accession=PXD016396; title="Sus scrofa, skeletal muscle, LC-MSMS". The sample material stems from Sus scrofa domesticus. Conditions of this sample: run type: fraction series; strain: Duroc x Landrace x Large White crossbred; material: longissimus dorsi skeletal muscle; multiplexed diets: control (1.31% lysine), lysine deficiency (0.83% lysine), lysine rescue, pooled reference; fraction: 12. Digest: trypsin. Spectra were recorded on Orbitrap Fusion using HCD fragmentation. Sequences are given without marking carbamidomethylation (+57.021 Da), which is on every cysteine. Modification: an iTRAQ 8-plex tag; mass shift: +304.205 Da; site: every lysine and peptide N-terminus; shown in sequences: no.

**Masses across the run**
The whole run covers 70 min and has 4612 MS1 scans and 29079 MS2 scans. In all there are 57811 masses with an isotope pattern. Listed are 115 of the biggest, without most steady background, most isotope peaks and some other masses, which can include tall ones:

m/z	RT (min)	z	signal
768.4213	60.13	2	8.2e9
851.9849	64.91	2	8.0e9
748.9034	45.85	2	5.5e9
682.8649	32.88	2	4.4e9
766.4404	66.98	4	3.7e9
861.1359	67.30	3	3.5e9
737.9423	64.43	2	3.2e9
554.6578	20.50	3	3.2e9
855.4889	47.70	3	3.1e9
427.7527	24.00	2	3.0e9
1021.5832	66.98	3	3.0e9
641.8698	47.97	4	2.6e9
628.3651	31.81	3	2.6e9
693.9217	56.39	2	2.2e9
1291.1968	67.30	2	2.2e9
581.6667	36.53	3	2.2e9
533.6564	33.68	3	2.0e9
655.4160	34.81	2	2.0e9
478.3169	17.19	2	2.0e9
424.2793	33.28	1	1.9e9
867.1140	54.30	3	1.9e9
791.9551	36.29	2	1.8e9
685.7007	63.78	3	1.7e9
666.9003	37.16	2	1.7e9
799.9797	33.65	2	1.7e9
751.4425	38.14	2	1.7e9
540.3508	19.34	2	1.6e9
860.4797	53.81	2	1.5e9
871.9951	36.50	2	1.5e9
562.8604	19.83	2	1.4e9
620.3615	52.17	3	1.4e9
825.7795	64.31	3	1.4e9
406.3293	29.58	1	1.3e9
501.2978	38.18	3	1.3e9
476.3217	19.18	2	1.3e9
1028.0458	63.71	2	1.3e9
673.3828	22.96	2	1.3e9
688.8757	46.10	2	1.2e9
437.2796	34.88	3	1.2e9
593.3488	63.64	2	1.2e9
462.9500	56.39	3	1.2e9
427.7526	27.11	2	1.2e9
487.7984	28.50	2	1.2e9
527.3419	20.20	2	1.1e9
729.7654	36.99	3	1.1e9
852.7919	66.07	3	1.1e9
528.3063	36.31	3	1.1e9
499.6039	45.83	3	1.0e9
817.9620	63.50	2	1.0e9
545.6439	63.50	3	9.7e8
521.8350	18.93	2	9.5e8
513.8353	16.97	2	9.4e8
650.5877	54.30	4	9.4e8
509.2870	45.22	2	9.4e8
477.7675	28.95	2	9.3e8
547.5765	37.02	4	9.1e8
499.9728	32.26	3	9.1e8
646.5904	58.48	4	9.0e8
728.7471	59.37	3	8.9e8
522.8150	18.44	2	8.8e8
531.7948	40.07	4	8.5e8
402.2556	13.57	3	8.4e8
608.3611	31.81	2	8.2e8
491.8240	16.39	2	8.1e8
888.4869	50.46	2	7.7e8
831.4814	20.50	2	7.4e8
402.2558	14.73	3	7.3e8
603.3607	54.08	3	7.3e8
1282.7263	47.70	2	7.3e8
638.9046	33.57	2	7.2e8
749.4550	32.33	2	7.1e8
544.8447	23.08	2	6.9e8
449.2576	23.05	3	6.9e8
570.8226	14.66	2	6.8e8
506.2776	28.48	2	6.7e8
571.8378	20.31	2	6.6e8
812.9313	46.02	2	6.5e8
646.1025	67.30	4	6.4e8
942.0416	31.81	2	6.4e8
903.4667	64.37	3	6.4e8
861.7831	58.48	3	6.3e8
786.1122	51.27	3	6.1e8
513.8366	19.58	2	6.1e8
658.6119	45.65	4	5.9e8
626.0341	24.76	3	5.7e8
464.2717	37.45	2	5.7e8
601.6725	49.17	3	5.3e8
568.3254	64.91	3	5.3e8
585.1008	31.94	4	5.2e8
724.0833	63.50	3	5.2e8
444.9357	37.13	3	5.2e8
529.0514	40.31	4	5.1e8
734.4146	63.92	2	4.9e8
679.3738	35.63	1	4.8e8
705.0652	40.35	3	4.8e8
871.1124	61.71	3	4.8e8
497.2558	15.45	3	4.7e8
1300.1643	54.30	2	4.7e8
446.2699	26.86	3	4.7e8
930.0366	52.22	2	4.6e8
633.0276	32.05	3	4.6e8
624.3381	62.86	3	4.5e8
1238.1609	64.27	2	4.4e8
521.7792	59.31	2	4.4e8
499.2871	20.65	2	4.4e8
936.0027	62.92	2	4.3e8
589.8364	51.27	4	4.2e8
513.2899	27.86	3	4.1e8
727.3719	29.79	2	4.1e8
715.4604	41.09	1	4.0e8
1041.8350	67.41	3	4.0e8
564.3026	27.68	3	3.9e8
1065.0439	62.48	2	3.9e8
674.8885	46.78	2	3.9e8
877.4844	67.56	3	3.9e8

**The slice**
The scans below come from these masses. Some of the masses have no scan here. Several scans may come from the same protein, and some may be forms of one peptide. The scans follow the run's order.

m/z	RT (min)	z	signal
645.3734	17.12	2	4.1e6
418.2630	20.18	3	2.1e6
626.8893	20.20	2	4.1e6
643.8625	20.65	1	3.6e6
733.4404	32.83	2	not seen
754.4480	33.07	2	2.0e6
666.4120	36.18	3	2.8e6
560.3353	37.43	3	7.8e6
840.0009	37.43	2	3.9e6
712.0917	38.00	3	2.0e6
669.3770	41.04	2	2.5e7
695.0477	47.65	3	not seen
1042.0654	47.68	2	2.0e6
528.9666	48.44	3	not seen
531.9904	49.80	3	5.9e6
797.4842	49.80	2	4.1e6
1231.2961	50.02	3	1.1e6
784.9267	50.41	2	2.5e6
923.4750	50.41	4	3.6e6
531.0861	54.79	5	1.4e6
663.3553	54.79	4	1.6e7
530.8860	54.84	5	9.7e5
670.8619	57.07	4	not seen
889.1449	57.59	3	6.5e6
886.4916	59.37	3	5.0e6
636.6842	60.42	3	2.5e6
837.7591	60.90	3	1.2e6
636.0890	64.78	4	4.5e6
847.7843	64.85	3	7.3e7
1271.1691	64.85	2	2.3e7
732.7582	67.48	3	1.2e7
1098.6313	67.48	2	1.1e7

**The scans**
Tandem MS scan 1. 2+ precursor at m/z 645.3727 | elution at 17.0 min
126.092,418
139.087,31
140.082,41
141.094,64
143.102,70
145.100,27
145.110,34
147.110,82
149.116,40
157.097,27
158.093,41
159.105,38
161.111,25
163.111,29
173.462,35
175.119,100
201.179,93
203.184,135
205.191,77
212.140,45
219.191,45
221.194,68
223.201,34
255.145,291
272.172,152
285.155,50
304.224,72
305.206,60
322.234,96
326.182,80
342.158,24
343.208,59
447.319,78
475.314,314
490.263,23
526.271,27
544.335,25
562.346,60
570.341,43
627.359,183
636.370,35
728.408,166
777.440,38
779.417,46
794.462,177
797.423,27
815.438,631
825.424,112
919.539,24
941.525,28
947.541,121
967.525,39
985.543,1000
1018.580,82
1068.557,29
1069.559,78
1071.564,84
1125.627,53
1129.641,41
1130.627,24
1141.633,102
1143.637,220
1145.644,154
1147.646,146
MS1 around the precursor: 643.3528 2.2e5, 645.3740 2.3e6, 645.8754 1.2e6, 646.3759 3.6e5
Shortlist: unassigned

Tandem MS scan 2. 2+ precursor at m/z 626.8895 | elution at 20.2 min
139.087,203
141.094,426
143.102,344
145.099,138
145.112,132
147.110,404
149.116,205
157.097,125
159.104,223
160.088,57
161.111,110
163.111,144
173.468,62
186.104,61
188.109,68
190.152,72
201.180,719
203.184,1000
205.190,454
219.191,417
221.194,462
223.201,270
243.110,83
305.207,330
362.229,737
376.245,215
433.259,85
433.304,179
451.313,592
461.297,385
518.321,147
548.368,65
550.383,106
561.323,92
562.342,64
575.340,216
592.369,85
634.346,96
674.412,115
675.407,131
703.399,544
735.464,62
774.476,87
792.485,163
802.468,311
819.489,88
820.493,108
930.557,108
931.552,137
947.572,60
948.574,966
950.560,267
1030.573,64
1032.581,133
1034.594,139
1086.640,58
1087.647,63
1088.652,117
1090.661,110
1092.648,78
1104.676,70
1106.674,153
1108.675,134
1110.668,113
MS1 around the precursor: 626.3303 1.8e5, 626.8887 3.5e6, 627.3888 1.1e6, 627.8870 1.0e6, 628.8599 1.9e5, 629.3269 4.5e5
Shortlist:
#1 GVGGQVK | near certain, 99%
Protein: PDZ domain-containing protein (A0A8D1PL61)
Peak annotations: 362.229 is b1 | 433.304 is a2 | 451.313 is y1 | 461.297 is b2 | 518.321 is b3 | 550.383 is y2 | 575.340 is b4 | 675.407 is a5 | 703.399 is b5 | 735.464 is y4 | 774.476 is a6 | 792.485 is y5 | 802.468 is b6

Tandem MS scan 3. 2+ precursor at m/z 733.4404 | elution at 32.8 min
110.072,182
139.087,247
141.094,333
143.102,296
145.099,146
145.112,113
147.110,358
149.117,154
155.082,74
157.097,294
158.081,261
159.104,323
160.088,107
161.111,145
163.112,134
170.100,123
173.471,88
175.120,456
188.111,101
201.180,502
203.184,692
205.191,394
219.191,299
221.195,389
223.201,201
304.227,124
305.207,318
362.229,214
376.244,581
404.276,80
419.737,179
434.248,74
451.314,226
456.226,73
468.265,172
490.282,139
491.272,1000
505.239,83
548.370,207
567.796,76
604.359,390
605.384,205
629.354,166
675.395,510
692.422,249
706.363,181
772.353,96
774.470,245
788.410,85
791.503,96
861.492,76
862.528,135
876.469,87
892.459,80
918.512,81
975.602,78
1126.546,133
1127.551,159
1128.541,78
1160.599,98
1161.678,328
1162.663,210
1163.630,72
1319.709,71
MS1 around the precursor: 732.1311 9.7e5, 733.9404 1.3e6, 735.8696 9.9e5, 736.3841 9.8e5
Shortlist:
#1 ADIAVSGPK | near certain, 99%
Protein: PDZ domain-containing protein (A0A8D1PL61)
Peak annotations: 376.244 is b1 | 451.314 is y1 | 491.272 is b2 | 548.370 is y2 | 604.359 is b3 | 605.384 is y3 | 675.395 is b4 | 692.422 is y4 | 774.470 is b5 | 791.503 is y5 | 861.492 is b6 | 862.528 is y6 | 918.512 is b7 | 975.602 is y7

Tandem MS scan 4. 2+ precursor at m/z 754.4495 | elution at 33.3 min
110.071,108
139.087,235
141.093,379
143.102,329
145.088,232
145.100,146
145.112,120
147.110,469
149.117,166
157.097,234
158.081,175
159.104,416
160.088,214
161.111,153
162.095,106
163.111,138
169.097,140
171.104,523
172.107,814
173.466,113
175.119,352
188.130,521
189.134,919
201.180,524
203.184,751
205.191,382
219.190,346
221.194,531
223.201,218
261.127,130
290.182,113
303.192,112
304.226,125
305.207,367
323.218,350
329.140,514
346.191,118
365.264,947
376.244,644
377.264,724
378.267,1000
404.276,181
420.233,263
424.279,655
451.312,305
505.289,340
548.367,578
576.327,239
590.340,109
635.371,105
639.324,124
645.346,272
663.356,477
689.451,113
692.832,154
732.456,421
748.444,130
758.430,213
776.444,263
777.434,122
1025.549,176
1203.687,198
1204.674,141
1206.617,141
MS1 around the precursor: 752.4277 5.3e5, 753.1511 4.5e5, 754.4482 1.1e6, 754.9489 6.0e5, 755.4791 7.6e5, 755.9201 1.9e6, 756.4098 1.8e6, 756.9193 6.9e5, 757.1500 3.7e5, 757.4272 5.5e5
Shortlist:
#1 AEASLPSPK | near certain, 99%
Protein: PDZ domain-containing protein (A0A8D1PL61)
Peak annotations: 376.244 is b1 | 451.312 is y1 | 505.289 is b2 | 548.367 is y2 | 576.327 is b3 | 645.346 is b4-H2O | 663.356 is b4 | 732.456 is y4 | 748.444 is a5 | 758.430 is b5-H2O | 776.444 is b5

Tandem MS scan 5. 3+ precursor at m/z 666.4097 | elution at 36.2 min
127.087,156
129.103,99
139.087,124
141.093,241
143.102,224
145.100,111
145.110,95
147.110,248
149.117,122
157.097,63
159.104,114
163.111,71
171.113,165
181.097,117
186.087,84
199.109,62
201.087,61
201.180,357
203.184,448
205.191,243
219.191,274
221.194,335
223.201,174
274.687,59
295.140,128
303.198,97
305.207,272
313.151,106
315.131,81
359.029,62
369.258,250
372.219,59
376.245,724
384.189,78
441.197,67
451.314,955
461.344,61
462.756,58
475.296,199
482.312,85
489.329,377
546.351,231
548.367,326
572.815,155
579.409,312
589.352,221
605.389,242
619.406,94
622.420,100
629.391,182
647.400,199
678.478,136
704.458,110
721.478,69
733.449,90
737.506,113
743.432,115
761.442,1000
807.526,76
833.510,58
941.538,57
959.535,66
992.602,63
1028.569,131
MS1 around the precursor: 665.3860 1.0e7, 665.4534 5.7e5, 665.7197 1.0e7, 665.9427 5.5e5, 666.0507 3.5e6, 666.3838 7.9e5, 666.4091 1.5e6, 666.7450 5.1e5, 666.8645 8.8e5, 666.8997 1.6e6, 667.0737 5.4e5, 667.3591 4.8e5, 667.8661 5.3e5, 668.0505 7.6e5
Shortlist:
#1 KPDIDVTAPK at M+1 | near certain, 99%
Protein: PDZ domain-containing protein (A0A8D1PL61)
Peak annotations: 274.687 is y2^2 | 369.258 is b1^2 | 451.314 is y1 | 475.296 is b3^2 | 548.367 is y2 | 589.352 is b5^2 | 619.406 is y3 | 737.506 is b1

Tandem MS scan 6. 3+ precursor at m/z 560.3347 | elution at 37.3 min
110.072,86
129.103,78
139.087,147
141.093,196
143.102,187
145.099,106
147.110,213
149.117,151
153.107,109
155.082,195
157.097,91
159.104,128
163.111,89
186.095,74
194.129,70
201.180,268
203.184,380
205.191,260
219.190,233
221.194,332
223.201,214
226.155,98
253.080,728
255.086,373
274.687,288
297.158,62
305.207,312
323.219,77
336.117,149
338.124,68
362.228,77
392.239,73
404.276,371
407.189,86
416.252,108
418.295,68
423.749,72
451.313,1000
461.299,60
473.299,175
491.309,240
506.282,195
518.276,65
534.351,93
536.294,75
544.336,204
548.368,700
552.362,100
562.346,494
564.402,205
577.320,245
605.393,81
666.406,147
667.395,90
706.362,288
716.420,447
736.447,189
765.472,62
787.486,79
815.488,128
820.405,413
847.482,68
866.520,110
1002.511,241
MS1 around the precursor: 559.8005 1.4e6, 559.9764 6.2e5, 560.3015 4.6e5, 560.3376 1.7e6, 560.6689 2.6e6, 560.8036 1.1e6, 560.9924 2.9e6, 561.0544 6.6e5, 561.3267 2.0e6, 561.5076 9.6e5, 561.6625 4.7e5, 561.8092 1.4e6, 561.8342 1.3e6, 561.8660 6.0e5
Shortlist:
#1 VSAPGVQGDLK | near certain, 98%
Protein: PDZ domain-containing protein (A0A8D1PL61)
Peak annotations: 404.276 is b1 | 423.749 is y5-H2O^2 | 451.313 is y1 | 473.299 is b2-H2O | 491.309 is b2 | 534.351 is a3 | 544.336 is b3-H2O | 562.346 is b3 | 564.402 is y2 | 716.420 is b5 | 736.447 is y4 | 815.488 is b6 | 847.482 is y5-NH3

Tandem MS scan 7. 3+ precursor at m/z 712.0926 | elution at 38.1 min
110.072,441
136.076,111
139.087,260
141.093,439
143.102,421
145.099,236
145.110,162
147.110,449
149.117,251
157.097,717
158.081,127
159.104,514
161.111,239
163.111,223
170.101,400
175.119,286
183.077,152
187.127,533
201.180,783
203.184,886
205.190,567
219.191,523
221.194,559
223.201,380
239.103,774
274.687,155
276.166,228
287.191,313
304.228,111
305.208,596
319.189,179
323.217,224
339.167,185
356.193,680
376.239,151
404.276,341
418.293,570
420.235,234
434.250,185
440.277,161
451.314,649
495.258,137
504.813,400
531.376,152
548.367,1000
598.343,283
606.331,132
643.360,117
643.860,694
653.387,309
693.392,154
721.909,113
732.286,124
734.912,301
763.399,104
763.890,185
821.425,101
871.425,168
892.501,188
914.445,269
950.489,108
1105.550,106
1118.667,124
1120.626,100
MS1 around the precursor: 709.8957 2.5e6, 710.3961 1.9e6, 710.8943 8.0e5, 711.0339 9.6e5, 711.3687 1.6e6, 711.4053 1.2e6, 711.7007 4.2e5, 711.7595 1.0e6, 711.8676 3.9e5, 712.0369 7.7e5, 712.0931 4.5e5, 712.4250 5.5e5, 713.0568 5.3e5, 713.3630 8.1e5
Shortlist:
#1 VKGDYDVTVPK at M+1 | near certain, 99%
Protein: PDZ domain-containing protein (A0A8D1PL61)
Peak annotations: 136.076 is imm Y | 274.687 is y2^2 | 305.208 is tag ion | 404.276 is b1 | 451.314 is y1 | 504.813 is b4^2 | 548.367 is y2 | 643.860 is b6^2 | 693.392 is b7^2 | 734.912 is b8-H2O^2

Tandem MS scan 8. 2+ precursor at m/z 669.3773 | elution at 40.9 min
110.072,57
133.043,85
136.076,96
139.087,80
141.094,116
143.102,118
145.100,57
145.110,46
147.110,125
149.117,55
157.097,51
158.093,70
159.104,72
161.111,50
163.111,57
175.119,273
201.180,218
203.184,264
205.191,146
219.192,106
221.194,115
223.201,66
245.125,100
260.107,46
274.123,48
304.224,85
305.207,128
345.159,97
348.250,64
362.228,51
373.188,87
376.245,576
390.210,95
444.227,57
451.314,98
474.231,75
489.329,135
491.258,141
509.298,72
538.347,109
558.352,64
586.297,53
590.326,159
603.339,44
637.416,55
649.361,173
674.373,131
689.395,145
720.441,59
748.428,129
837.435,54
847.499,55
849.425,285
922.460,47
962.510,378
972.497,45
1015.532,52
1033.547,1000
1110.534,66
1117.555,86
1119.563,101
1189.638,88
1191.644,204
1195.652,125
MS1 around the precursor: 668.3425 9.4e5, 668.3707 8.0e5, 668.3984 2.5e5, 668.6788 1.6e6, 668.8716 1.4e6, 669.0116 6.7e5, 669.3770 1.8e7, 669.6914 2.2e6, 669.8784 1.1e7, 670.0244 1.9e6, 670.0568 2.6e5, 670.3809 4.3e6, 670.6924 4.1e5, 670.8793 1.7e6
Shortlist:
#1 ALCVVTGASR | near certain, 99%
Protein: Sepiapterin reductase (SPR, A0A480ZCU6)
Peak annotations: 133.043 is imm C(cam) | 158.093 is y1-NH3 | 175.119 is y1 | 245.125 is y2-NH3 | 373.188 is y4-NH3 | 390.210 is y4 | 474.231 is y5-NH3 | 489.329 is b2 | 491.258 is y5 | 590.326 is y6 | 649.361 is b3 | 689.395 is y7 | 720.441 is a4 | 748.428 is b4 | 847.499 is b5 | 849.425 is y8 | 962.510 is y9

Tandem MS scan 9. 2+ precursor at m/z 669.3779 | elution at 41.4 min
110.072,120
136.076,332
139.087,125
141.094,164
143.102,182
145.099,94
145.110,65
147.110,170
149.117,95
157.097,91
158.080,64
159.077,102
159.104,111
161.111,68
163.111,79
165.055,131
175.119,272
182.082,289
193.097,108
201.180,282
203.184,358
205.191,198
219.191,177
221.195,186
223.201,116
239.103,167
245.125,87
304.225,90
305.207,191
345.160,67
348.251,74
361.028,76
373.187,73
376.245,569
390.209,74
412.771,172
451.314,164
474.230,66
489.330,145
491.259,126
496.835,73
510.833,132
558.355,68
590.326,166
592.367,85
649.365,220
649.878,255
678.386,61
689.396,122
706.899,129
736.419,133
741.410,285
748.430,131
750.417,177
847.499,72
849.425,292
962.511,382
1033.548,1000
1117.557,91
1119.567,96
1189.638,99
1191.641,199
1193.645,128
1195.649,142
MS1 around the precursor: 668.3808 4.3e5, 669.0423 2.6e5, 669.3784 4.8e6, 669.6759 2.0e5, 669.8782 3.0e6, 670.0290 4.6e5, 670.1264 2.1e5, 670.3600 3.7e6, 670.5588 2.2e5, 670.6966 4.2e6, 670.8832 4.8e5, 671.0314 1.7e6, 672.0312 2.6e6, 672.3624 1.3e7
Same precursor as scan 8 and at about the same time. Shared peaks include that scan's b5, y1, y4, y5, y6, y7, y8 and y9.
Shortlist:
#1 ALCVVTGASR | near certain, 99%
Protein: Sepiapterin reductase (SPR, A0A480ZCU6)
Peak annotations: 175.119 is y1 | 245.125 is y2-NH3 | 348.251 is a1 | 373.187 is y4-NH3 | 376.245 is b1 | 390.209 is y4 | 474.230 is y5-NH3 | 489.330 is b2 | 491.259 is y5 | 590.326 is y6 | 649.365 is b3 | 689.396 is y7 | 748.430 is b4 | 847.499 is b5 | 849.425 is y8 | 962.511 is y9

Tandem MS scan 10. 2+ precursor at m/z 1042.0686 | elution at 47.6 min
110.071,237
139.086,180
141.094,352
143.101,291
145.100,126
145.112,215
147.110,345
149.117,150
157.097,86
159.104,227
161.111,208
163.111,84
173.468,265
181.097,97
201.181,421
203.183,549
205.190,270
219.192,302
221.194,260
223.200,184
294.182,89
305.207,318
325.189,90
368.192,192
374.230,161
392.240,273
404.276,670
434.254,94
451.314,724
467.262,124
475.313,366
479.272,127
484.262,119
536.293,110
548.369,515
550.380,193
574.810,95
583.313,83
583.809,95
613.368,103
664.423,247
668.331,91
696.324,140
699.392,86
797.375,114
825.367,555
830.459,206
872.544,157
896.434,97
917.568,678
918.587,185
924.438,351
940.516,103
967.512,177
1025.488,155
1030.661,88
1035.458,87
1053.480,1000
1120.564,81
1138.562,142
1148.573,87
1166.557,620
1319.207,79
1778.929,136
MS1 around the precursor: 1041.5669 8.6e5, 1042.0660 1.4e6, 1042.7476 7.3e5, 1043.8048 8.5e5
Shortlist:
#1 SSGCEVELPGVNVK | near certain, 99%
Protein: PDZ domain-containing protein (A0A8D1PL61)
Peak annotations: 305.207 is tag ion | 368.192 is int PGVN | 392.240 is b1 | 451.314 is y1 | 479.272 is b2 | 536.293 is b3 | 550.380 is y2 | 664.423 is y3 | 668.331 is a4 | 696.324 is b4 | 797.375 is a5 | 825.367 is b5 | 896.434 is a6 | 917.568 is y6 | 924.438 is b6 | 1030.661 is y7 | 1035.458 is b7-H2O | 1053.480 is b7 | 1138.562 is a8 | 1166.557 is b8

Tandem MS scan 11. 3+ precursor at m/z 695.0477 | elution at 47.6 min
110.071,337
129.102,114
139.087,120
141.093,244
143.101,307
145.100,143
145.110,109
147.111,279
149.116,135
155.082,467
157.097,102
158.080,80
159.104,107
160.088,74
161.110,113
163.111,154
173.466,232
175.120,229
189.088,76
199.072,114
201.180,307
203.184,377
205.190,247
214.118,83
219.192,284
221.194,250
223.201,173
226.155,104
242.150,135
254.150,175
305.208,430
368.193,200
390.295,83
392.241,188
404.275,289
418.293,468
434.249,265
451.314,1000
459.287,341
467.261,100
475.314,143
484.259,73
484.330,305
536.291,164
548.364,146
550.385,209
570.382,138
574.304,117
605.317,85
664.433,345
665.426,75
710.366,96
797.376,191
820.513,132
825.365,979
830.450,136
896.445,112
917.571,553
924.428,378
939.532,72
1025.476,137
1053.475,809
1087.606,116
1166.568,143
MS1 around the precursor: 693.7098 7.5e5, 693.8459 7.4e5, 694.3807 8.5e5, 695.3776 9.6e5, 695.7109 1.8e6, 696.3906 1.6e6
The same neutral mass as scan 10, in a different charge state and at about the same time. Shared peaks include that scan's b5, b6, b7, b8, y1, y2, y3 and y6.
Shortlist:
#1 SSGCEVELPGVNVK | near certain, 99%
Protein: PDZ domain-containing protein (A0A8D1PL61)
Peak annotations: 254.150 is int PGV | 368.193 is int PGVN | 392.241 is b1 | 451.314 is y1 | 459.287 is y6^2 | 467.261 is int PGVNV | 536.291 is b3 | 550.385 is y2 | 664.433 is y3 | 797.376 is a5 | 820.513 is y5 | 825.365 is b5 | 917.571 is y6 | 924.428 is b6 | 1025.476 is a7 | 1053.475 is b7 | 1166.568 is b8

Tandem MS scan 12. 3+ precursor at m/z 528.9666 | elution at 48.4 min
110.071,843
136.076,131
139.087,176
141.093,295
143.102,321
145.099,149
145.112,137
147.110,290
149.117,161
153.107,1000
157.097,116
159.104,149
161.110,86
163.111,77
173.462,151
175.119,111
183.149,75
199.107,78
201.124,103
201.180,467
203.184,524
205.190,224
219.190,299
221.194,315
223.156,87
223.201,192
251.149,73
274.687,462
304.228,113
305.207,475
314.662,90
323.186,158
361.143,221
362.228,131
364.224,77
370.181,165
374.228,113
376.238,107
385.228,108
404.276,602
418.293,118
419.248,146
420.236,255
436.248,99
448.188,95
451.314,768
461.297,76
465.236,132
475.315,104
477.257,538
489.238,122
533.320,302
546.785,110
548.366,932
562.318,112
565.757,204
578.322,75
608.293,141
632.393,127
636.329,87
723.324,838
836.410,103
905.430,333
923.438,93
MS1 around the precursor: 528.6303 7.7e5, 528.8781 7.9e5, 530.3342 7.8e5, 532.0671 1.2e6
Shortlist:
#1 GDMDISLPK at M+1 | near certain, 99%
Protein: PDZ domain-containing protein (A0A8D1PL61)
Peak annotations: 274.687 is y2^2 | 305.207 is tag ion | 362.228 is b1 | 451.314 is y1 | 477.257 is b2 | 548.366 is y2 | 608.293 is b3 | 723.324 is b4 | 836.410 is b5 | 905.430 is b6-H2O | 923.438 is b6

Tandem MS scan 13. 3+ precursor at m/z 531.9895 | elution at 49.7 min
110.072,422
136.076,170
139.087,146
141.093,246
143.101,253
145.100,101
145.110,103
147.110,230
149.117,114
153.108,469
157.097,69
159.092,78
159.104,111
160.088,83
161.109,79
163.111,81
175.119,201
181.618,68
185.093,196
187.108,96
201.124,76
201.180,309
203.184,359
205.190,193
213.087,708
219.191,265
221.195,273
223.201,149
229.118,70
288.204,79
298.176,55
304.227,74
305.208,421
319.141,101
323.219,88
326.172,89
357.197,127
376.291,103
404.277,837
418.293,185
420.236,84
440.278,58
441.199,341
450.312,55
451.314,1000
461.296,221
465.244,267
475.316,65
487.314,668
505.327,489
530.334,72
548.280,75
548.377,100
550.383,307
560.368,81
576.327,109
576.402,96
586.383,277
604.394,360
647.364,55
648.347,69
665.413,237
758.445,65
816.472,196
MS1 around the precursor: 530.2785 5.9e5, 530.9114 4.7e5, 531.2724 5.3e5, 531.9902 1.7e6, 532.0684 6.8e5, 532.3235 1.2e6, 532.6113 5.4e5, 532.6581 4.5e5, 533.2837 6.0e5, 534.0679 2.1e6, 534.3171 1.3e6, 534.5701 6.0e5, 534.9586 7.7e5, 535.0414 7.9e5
Shortlist:
#1 VTVPDIDVK | near certain, 99%
Protein: PDZ domain-containing protein (A0A8D1PL61)
Peak annotations: 298.176 is int TVP | 326.172 is int PDI | 376.291 is a1 | 404.277 is b1 | 441.199 is int PDID | 451.314 is y1 | 487.314 is b2-H2O | 505.327 is b2 | 550.383 is y2 | 576.402 is a3 | 586.383 is b3-H2O | 604.394 is b3 | 665.413 is y3 | 816.472 is b5

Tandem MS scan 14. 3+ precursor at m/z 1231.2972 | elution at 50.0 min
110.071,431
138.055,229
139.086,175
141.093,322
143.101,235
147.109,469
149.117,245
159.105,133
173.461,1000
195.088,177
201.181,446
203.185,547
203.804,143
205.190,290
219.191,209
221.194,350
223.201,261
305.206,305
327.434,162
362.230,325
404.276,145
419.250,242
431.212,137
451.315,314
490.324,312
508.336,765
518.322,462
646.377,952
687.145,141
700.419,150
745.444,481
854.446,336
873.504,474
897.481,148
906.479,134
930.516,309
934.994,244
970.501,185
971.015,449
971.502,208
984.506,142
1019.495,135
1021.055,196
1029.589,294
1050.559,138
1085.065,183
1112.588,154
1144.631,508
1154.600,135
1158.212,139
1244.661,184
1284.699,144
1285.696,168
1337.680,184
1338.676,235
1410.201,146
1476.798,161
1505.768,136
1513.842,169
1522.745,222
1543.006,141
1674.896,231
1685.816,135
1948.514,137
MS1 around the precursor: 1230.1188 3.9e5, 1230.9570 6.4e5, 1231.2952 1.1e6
Shortlist:
#1 GGVQVQGVDVSSSLGHGAVEGQGPSLESGSN[Deamidated]GK at M+2 | very likely, 90%
Protein: PDZ domain-containing protein (A0A8D1PL61)
Peak annotations: 110.071 is imm H | 195.088 is int GH | 362.230 is b1 | 419.250 is b2 | 451.315 is y1 | 490.324 is a3 | 508.336 is y2 | 518.322 is b3 | 646.377 is b4 | 745.444 is b5 | 854.446 is y6 | 873.504 is b6 | 897.481 is b16-H2O^2 | 906.479 is b16^2 | 930.516 is b7 | 934.994 is b17^2 | 970.501 is b18^2 | 1029.589 is b8 | 1144.631 is b9 | 1337.680 is y11 | 1338.676 is y11 13C | 1410.201 is b27-NH3^2 | 1522.745 is y13 | 1674.896 is b15

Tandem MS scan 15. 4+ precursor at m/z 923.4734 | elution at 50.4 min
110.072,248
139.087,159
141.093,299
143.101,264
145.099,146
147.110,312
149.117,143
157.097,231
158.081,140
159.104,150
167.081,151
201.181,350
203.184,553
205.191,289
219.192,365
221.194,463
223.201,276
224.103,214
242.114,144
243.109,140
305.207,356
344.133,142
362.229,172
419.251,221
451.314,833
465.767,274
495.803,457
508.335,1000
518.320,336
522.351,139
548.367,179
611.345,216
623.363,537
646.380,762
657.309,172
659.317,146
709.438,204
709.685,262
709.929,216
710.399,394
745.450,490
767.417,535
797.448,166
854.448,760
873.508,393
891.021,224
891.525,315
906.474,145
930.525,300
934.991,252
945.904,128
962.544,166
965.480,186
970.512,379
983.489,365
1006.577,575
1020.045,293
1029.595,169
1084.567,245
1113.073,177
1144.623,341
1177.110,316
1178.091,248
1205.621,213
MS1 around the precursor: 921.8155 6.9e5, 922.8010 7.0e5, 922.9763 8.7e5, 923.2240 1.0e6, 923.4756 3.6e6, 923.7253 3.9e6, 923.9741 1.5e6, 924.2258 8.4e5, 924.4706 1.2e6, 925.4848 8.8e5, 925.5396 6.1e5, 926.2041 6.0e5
Shortlist:
#1 GGVQVQGVDVSSSLGHGAVEGQGPSLESGSN[Deamidated]GK at M+1 | very likely, 90%
Protein: PDZ domain-containing protein (A0A8D1PL61)
Peak annotations: 110.072 is imm H | 157.097 is int GV | 224.103 is int GPS-H2O | 242.114 is int GPS | 243.109 is int GQG | 362.229 is b1 | 419.251 is b2 | 451.314 is y1 | 508.335 is y2 | 518.320 is b3 | 623.363 is y3 | 646.380 is b4 | 710.399 is y4 | 745.450 is b5 | 767.417 is y5 | 854.448 is y6 | 873.508 is b6 | 906.474 is b16^2 | 930.525 is b7 | 934.991 is b17^2 | 965.480 is y7-H2O | 970.512 is b18^2 | 983.489 is y7 | 1020.045 is b19^2 | 1029.595 is b8 | 1084.567 is b20^2 | 1113.073 is b21^2 | 1144.623 is b9 | 1177.110 is b22^2 | 1205.621 is b23^2

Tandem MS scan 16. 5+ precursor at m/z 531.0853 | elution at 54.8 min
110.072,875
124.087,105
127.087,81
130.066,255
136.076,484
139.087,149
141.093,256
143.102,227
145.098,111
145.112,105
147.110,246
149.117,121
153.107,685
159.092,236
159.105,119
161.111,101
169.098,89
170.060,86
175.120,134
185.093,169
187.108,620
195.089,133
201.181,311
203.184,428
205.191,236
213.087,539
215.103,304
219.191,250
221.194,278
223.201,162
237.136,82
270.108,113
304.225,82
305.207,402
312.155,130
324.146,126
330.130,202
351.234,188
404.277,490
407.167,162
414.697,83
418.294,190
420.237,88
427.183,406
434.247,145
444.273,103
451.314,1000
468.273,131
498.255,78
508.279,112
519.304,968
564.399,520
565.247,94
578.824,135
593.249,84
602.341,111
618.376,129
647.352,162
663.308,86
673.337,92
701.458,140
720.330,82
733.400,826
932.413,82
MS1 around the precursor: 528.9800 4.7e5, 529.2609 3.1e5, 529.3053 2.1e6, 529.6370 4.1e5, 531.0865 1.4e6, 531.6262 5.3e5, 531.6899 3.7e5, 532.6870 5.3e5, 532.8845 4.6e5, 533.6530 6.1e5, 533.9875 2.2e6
Shortlist:
#1 VDVDVPDVDVHGPDWHLK at M+1 | near certain, 99%
Protein: PDZ domain-containing protein (A0A8D1PL61)
Peak annotations: 110.072 is imm H | 159.092 is imm W | 270.108 is int GPD | 312.155 is int DVP | 330.130 is int DVD | 351.234 is y3^2 | 404.277 is b1 | 407.167 is int HGPD | 427.183 is int DVPD | 444.273 is y4^2 | 451.314 is y1 | 519.304 is b2 | 564.399 is y2 | 578.824 is y7^2 | 618.376 is b3 | 647.352 is y8^2 | 663.308 is int PDVDVH | 701.458 is y3 | 733.400 is b4

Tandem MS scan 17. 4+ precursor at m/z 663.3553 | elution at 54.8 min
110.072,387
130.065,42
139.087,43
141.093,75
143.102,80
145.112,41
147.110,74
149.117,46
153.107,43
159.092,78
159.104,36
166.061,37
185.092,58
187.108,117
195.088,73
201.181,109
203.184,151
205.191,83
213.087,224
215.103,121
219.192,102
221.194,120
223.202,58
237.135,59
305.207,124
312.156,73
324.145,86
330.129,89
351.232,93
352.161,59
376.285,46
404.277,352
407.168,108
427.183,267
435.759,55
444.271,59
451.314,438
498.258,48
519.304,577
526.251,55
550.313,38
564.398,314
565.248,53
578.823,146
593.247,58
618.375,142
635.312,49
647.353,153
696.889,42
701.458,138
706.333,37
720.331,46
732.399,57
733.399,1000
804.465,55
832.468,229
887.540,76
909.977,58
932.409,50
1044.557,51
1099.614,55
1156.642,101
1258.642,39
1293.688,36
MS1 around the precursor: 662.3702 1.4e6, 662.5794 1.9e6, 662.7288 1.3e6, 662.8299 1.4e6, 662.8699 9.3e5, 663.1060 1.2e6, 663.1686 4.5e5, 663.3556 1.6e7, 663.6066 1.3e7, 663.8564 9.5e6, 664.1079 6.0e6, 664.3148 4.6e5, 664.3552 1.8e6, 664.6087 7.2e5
Shortlist:
#1 VDVDVPDVDVHGPDWHLK | near certain, 99%
Protein: PDZ domain-containing protein (A0A8D1PL61)
Peak annotations: 110.072 is imm H | 159.092 is imm W | 185.092 is int PD-CO | 187.108 is int DV-CO | 195.088 is int HG | 213.087 is int PD | 215.103 is int DV | 237.135 is int VH | 312.156 is int DVP | 324.145 is int WH | 330.129 is int DVD | 351.232 is y3^2 | 352.161 is int DVH | 376.285 is a1 | 404.277 is b1 | 407.168 is int HGPD | 427.183 is int DVPD | 435.759 is y4-NH3^2 | 444.271 is y4^2 | 451.314 is y1 | 519.304 is b2 | 526.251 is int PDVDV | 550.313 is y6^2 | 564.398 is y2 | 578.823 is y7^2 | 618.375 is b3 | 647.353 is y8^2 | 696.889 is y9^2 | 701.458 is y3 | 733.399 is b4 | 832.468 is b5 | 887.540 is y4 | 909.977 is y13^2 | 1044.557 is b7 | 1099.614 is y6 | 1156.642 is y7 | 1258.642 is b9 | 1293.688 is y8

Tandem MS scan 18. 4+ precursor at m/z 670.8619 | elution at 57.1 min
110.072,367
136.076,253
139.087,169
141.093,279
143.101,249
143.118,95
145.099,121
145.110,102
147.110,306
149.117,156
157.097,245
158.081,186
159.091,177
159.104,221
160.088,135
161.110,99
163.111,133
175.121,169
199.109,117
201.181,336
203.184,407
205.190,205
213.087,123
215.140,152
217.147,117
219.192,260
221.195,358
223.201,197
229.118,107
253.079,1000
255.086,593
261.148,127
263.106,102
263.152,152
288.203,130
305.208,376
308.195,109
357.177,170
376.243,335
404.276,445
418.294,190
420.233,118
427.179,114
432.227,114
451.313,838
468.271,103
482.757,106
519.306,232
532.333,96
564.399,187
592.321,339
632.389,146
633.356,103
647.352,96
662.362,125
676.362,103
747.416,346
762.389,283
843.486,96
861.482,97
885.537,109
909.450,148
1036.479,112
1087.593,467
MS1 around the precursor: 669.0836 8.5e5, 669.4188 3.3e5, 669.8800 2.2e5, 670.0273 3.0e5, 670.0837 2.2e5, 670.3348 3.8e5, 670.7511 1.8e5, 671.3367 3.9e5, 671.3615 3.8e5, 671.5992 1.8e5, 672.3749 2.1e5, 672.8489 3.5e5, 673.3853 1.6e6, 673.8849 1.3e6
Shortlist:
#1 VDIDVP[Oxidation]DVDVHGPDWHLK | long shot, 20%
#2 VDIDVPDVDVHGP[Oxidation]DWHLK | long shot, 5%
#3 anything else | likely, 75%
The site of the modification is ambiguous.
Protein: PDZ domain-containing protein (A0A8D1PL61), if the peptide is right
Peak annotations (first sequence): 110.072 is imm H | 159.091 is imm W | 404.276 is b1 | 451.313 is y1 | 519.306 is b2 | 564.399 is y2 | 632.389 is b3 | 647.352 is y8^2 | 747.416 is b4 | 909.450 is y13-NH3^2

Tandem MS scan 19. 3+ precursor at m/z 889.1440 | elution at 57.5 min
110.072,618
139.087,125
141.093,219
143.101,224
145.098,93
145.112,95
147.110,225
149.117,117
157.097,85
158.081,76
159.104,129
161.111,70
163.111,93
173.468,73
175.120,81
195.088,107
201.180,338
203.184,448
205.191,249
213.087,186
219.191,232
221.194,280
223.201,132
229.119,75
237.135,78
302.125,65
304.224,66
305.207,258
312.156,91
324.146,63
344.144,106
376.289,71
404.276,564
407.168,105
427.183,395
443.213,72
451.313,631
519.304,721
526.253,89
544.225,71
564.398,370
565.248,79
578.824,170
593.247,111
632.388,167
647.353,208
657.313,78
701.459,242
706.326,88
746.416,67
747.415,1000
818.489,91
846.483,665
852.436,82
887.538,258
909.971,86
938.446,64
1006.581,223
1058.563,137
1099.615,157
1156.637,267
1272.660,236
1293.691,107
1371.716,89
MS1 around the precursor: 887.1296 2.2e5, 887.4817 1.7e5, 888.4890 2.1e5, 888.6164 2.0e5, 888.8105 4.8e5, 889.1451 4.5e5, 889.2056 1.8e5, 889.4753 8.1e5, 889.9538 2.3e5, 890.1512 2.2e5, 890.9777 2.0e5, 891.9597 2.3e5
Shortlist:
#1 VDIDVPDVDVHGPDWHLK at M+1 | near certain, 99%
Protein: PDZ domain-containing protein (A0A8D1PL61)
Peak annotations: 110.072 is imm H | 195.088 is int HG | 213.087 is int PD | 229.119 is int DI | 237.135 is int VH | 312.156 is int DVP | 324.146 is int WH | 344.144 is int DID | 376.289 is a1 | 404.276 is b1 | 407.168 is int HGPD | 427.183 is int DVPD | 443.213 is int DIDV | 451.313 is y1 | 519.304 is b2 | 564.398 is y2 | 578.824 is y7^2 | 632.388 is b3 | 647.353 is y8^2 | 701.459 is y3 | 747.415 is b4 | 818.489 is a5 | 846.483 is b5 | 852.436 is y12-H2O^2 | 887.538 is y4 | 909.971 is y13^2 | 1058.563 is b7 | 1099.615 is y6 | 1156.637 is y7 | 1272.660 is b9 | 1293.691 is y8 | 1371.716 is b10

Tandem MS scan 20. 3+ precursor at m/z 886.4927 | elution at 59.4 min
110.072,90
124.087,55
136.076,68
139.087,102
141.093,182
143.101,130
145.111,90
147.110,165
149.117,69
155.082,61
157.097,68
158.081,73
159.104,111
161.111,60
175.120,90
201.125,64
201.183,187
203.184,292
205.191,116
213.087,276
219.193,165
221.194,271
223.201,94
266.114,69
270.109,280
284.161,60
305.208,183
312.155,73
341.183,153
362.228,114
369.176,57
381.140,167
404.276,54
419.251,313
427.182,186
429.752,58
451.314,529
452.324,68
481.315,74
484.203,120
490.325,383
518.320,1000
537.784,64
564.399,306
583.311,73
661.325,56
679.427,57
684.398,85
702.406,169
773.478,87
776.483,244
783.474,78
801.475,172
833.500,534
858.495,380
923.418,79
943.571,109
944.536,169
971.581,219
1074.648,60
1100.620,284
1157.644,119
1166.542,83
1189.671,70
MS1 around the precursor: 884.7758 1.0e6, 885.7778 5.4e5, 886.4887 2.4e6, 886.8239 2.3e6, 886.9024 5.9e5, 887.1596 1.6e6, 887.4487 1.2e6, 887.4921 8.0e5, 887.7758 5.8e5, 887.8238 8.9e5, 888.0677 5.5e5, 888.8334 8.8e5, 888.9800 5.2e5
Shortlist:
#1 GGVPSVGLEGPDVDLQGPDLK | near certain, 99%
Protein: a variant or close relative of PDZ domain-containing protein (A0A8D1PL61)
Peak annotations: 155.082 is int GP | 157.097 is int GV | 213.087 is int PD | 270.109 is int GPD | 284.161 is int VPS | 312.155 is int PDV | 341.183 is int GVPS | 362.228 is b1 | 369.176 is int GPDV | 419.251 is b2 | 427.182 is int PDVD | 451.314 is y1 | 490.325 is a3 | 518.320 is b3 | 564.399 is y2 | 679.427 is y3 | 684.398 is b5-H2O | 702.406 is b5 | 773.478 is a6 | 776.483 is y4 | 783.474 is b6-H2O | 801.475 is b6 | 833.500 is y5 | 858.495 is b7 | 944.536 is y6-NH3 | 971.581 is b8 | 1074.648 is y7 | 1100.620 is b9 | 1157.644 is b10 | 1189.671 is y8

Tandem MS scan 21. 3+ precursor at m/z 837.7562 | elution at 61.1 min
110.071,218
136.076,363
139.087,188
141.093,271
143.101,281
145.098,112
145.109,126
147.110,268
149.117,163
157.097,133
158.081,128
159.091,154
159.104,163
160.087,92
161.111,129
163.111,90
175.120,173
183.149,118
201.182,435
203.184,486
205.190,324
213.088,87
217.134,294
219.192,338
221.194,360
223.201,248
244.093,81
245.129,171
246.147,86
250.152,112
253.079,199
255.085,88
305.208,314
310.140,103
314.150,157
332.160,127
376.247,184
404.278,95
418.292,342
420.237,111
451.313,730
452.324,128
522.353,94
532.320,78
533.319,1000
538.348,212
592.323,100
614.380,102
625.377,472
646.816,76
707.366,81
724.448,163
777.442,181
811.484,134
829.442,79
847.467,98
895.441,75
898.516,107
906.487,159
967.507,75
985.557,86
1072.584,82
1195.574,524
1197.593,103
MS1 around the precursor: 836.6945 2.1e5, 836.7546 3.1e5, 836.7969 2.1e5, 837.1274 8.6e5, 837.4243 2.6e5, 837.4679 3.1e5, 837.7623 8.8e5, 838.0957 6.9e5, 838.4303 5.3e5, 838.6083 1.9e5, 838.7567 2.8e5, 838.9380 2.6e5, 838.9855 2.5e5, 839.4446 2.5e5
Shortlist:
#1 LDPFESSDPFSSSSVSSK | near certain, 99%
Protein: Epidermal growth factor receptor substrate 15-like 1 (EPS15L1, A0A8D2BXA4)
Peak annotations: 314.150 is int PFS-H2O | 332.160 is int PFS | 418.292 is b1 | 451.313 is y1 | 533.319 is b2 | 538.348 is y2 | 625.377 is y3 | 707.366 is y11-H2O^2 | 724.448 is y4 | 777.442 is b4 | 811.484 is y5 | 898.516 is y6 | 906.487 is b5 | 985.557 is y7 | 1072.584 is y8 | 1195.574 is b8

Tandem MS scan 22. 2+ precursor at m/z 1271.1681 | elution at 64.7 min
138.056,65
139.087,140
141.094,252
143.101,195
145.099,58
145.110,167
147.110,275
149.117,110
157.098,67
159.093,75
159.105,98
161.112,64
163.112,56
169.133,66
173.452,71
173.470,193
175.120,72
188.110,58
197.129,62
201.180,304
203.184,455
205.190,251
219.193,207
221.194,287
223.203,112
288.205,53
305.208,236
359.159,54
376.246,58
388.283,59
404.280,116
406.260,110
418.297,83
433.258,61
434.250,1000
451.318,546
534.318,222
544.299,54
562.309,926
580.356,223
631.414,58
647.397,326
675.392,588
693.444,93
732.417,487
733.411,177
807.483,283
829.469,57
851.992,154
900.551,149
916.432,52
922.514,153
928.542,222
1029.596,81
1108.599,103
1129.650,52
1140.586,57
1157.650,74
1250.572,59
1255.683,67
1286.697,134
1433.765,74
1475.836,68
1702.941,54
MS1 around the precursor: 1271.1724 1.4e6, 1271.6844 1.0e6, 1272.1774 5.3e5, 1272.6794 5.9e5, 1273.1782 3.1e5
Shortlist:
#1 EQLGPVTQEFWDNLEK | near certain, 99%
Protein: Apolipoprotein A-I (A0A4X1T1F8)
Peak annotations: 159.093 is imm W | 169.133 is int PV-CO | 197.129 is int PV | 406.260 is a1 | 434.250 is b1 | 451.318 is y1 | 534.318 is a2 | 544.299 is b2-H2O | 562.309 is b2 | 580.356 is y2 | 647.397 is a3 | 675.392 is b3 | 693.444 is y3 | 732.417 is b4 | 807.483 is y4 | 829.469 is b5 | 900.551 is a6 | 922.514 is y5 | 928.542 is b6 | 1029.596 is b7 | 1108.599 is y6 | 1129.650 is a8 | 1157.650 is b8 | 1255.683 is y7 | 1286.697 is b9 | 1433.765 is b10

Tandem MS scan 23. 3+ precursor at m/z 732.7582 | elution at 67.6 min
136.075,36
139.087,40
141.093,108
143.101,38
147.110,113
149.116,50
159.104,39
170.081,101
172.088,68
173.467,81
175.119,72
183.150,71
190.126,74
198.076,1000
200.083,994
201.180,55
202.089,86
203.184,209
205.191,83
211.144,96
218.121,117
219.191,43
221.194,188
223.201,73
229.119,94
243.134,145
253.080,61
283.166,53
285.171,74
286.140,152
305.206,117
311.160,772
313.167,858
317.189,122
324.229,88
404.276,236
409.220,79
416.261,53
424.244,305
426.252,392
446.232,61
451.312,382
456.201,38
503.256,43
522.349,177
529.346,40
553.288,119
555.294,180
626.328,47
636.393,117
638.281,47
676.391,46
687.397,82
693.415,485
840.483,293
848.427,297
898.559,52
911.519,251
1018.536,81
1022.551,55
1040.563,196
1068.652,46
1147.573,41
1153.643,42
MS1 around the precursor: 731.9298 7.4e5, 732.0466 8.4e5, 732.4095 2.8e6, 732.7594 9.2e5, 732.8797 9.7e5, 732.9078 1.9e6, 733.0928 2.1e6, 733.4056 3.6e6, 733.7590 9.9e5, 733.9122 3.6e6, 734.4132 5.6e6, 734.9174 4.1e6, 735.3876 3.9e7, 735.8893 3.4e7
Shortlist:
#1 VPADLGAEAGLQQLLGALR | very likely, 90%
Protein: Sepiapterin reductase (SPR, A0A480ZCU6)
Peak annotations: 175.119 is y1 | 416.261 is y4 | 529.346 is y5 | 687.397 is b4 | 1068.652 is y10

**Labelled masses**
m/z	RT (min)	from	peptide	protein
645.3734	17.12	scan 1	unknown	-
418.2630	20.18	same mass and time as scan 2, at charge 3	GVGGQVK	PDZ domain-containing protein (A0A8D1PL61)
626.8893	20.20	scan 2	GVGGQVK	PDZ domain-containing protein (A0A8D1PL61)
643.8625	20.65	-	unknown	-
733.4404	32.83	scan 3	ADIAVSGPK	PDZ domain-containing protein (A0A8D1PL61)
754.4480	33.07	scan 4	AEASLPSPK	PDZ domain-containing protein (A0A8D1PL61)
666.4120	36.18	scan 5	KPDIDVTAPK at M+1	PDZ domain-containing protein (A0A8D1PL61)
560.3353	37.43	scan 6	VSAPGVQGDLK	PDZ domain-containing protein (A0A8D1PL61)
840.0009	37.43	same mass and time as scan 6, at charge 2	VSAPGVQGDLK	PDZ domain-containing protein (A0A8D1PL61)
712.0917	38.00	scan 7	VKGDYDVTVPK at M+1	PDZ domain-containing protein (A0A8D1PL61)
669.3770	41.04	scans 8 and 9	ALCVVTGASR	SPR
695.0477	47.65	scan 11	SSGCEVELPGVNVK	PDZ domain-containing protein (A0A8D1PL61)
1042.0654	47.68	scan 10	SSGCEVELPGVNVK	PDZ domain-containing protein (A0A8D1PL61)
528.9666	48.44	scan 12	GDMDISLPK at M+1	PDZ domain-containing protein (A0A8D1PL61)
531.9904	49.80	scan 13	VTVPDIDVK	PDZ domain-containing protein (A0A8D1PL61)
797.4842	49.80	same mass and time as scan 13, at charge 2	VTVPDIDVK	PDZ domain-containing protein (A0A8D1PL61)
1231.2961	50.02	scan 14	GGVQVQGVDVSSSLGHGAVEGQGPSLESGSN[Deamidated]GK at M+2	PDZ domain-containing protein (A0A8D1PL61)
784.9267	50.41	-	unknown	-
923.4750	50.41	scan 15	GGVQVQGVDVSSSLGHGAVEGQGPSLESGSN[Deamidated]GK at M+1	PDZ domain-containing protein (A0A8D1PL61)
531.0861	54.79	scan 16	VDVDVPDVDVHGPDWHLK at M+1	PDZ domain-containing protein (A0A8D1PL61)
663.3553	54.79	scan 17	VDVDVPDVDVHGPDWHLK	PDZ domain-containing protein (A0A8D1PL61)
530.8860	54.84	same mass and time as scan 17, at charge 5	VDVDVPDVDVHGPDWHLK	PDZ domain-containing protein (A0A8D1PL61)
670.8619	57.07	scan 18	VDIDVP[Oxidation]DVDVHGPDWHLK (only a guess)	PDZ domain-containing protein (A0A8D1PL61), if the peptide is right
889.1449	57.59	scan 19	VDIDVPDVDVHGPDWHLK at M+1	PDZ domain-containing protein (A0A8D1PL61)
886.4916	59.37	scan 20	GGVPSVGLEGPDVDLQGPDLK	a variant or close relative of PDZ domain-containing protein (A0A8D1PL61)
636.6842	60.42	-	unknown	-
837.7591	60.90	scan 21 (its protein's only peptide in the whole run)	LDPFESSDPFSSSSVSSK	EPS15L1 (rests on one peptide)
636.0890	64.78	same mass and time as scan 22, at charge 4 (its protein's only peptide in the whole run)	EQLGPVTQEFWDNLEK	Apolipoprotein A-I (A0A4X1T1F8) (rests on one peptide)
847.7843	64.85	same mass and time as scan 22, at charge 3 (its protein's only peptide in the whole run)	EQLGPVTQEFWDNLEK	Apolipoprotein A-I (A0A4X1T1F8) (rests on one peptide)
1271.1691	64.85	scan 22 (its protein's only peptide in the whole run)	EQLGPVTQEFWDNLEK	Apolipoprotein A-I (A0A4X1T1F8) (rests on one peptide)
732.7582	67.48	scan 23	VPADLGAEAGLQQLLGALR	SPR
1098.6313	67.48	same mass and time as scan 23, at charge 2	VPADLGAEAGLQQLLGALR	SPR

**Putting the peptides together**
- Scans 2, 3, 4, 5, 6, 7, 10, 11, 12, 13, 14, 15, 16, 17, 19 and 20: 13 peptides of PDZ domain-containing protein (A0A8D1PL61) or of its close relatives. Scan 18 may belong here too.
- Scans 8, 9 and 23: 2 peptides of Sepiapterin reductase (SPR, A0A480ZCU6). These scans cover residues 14-23 and 72-90 of its 266 residues.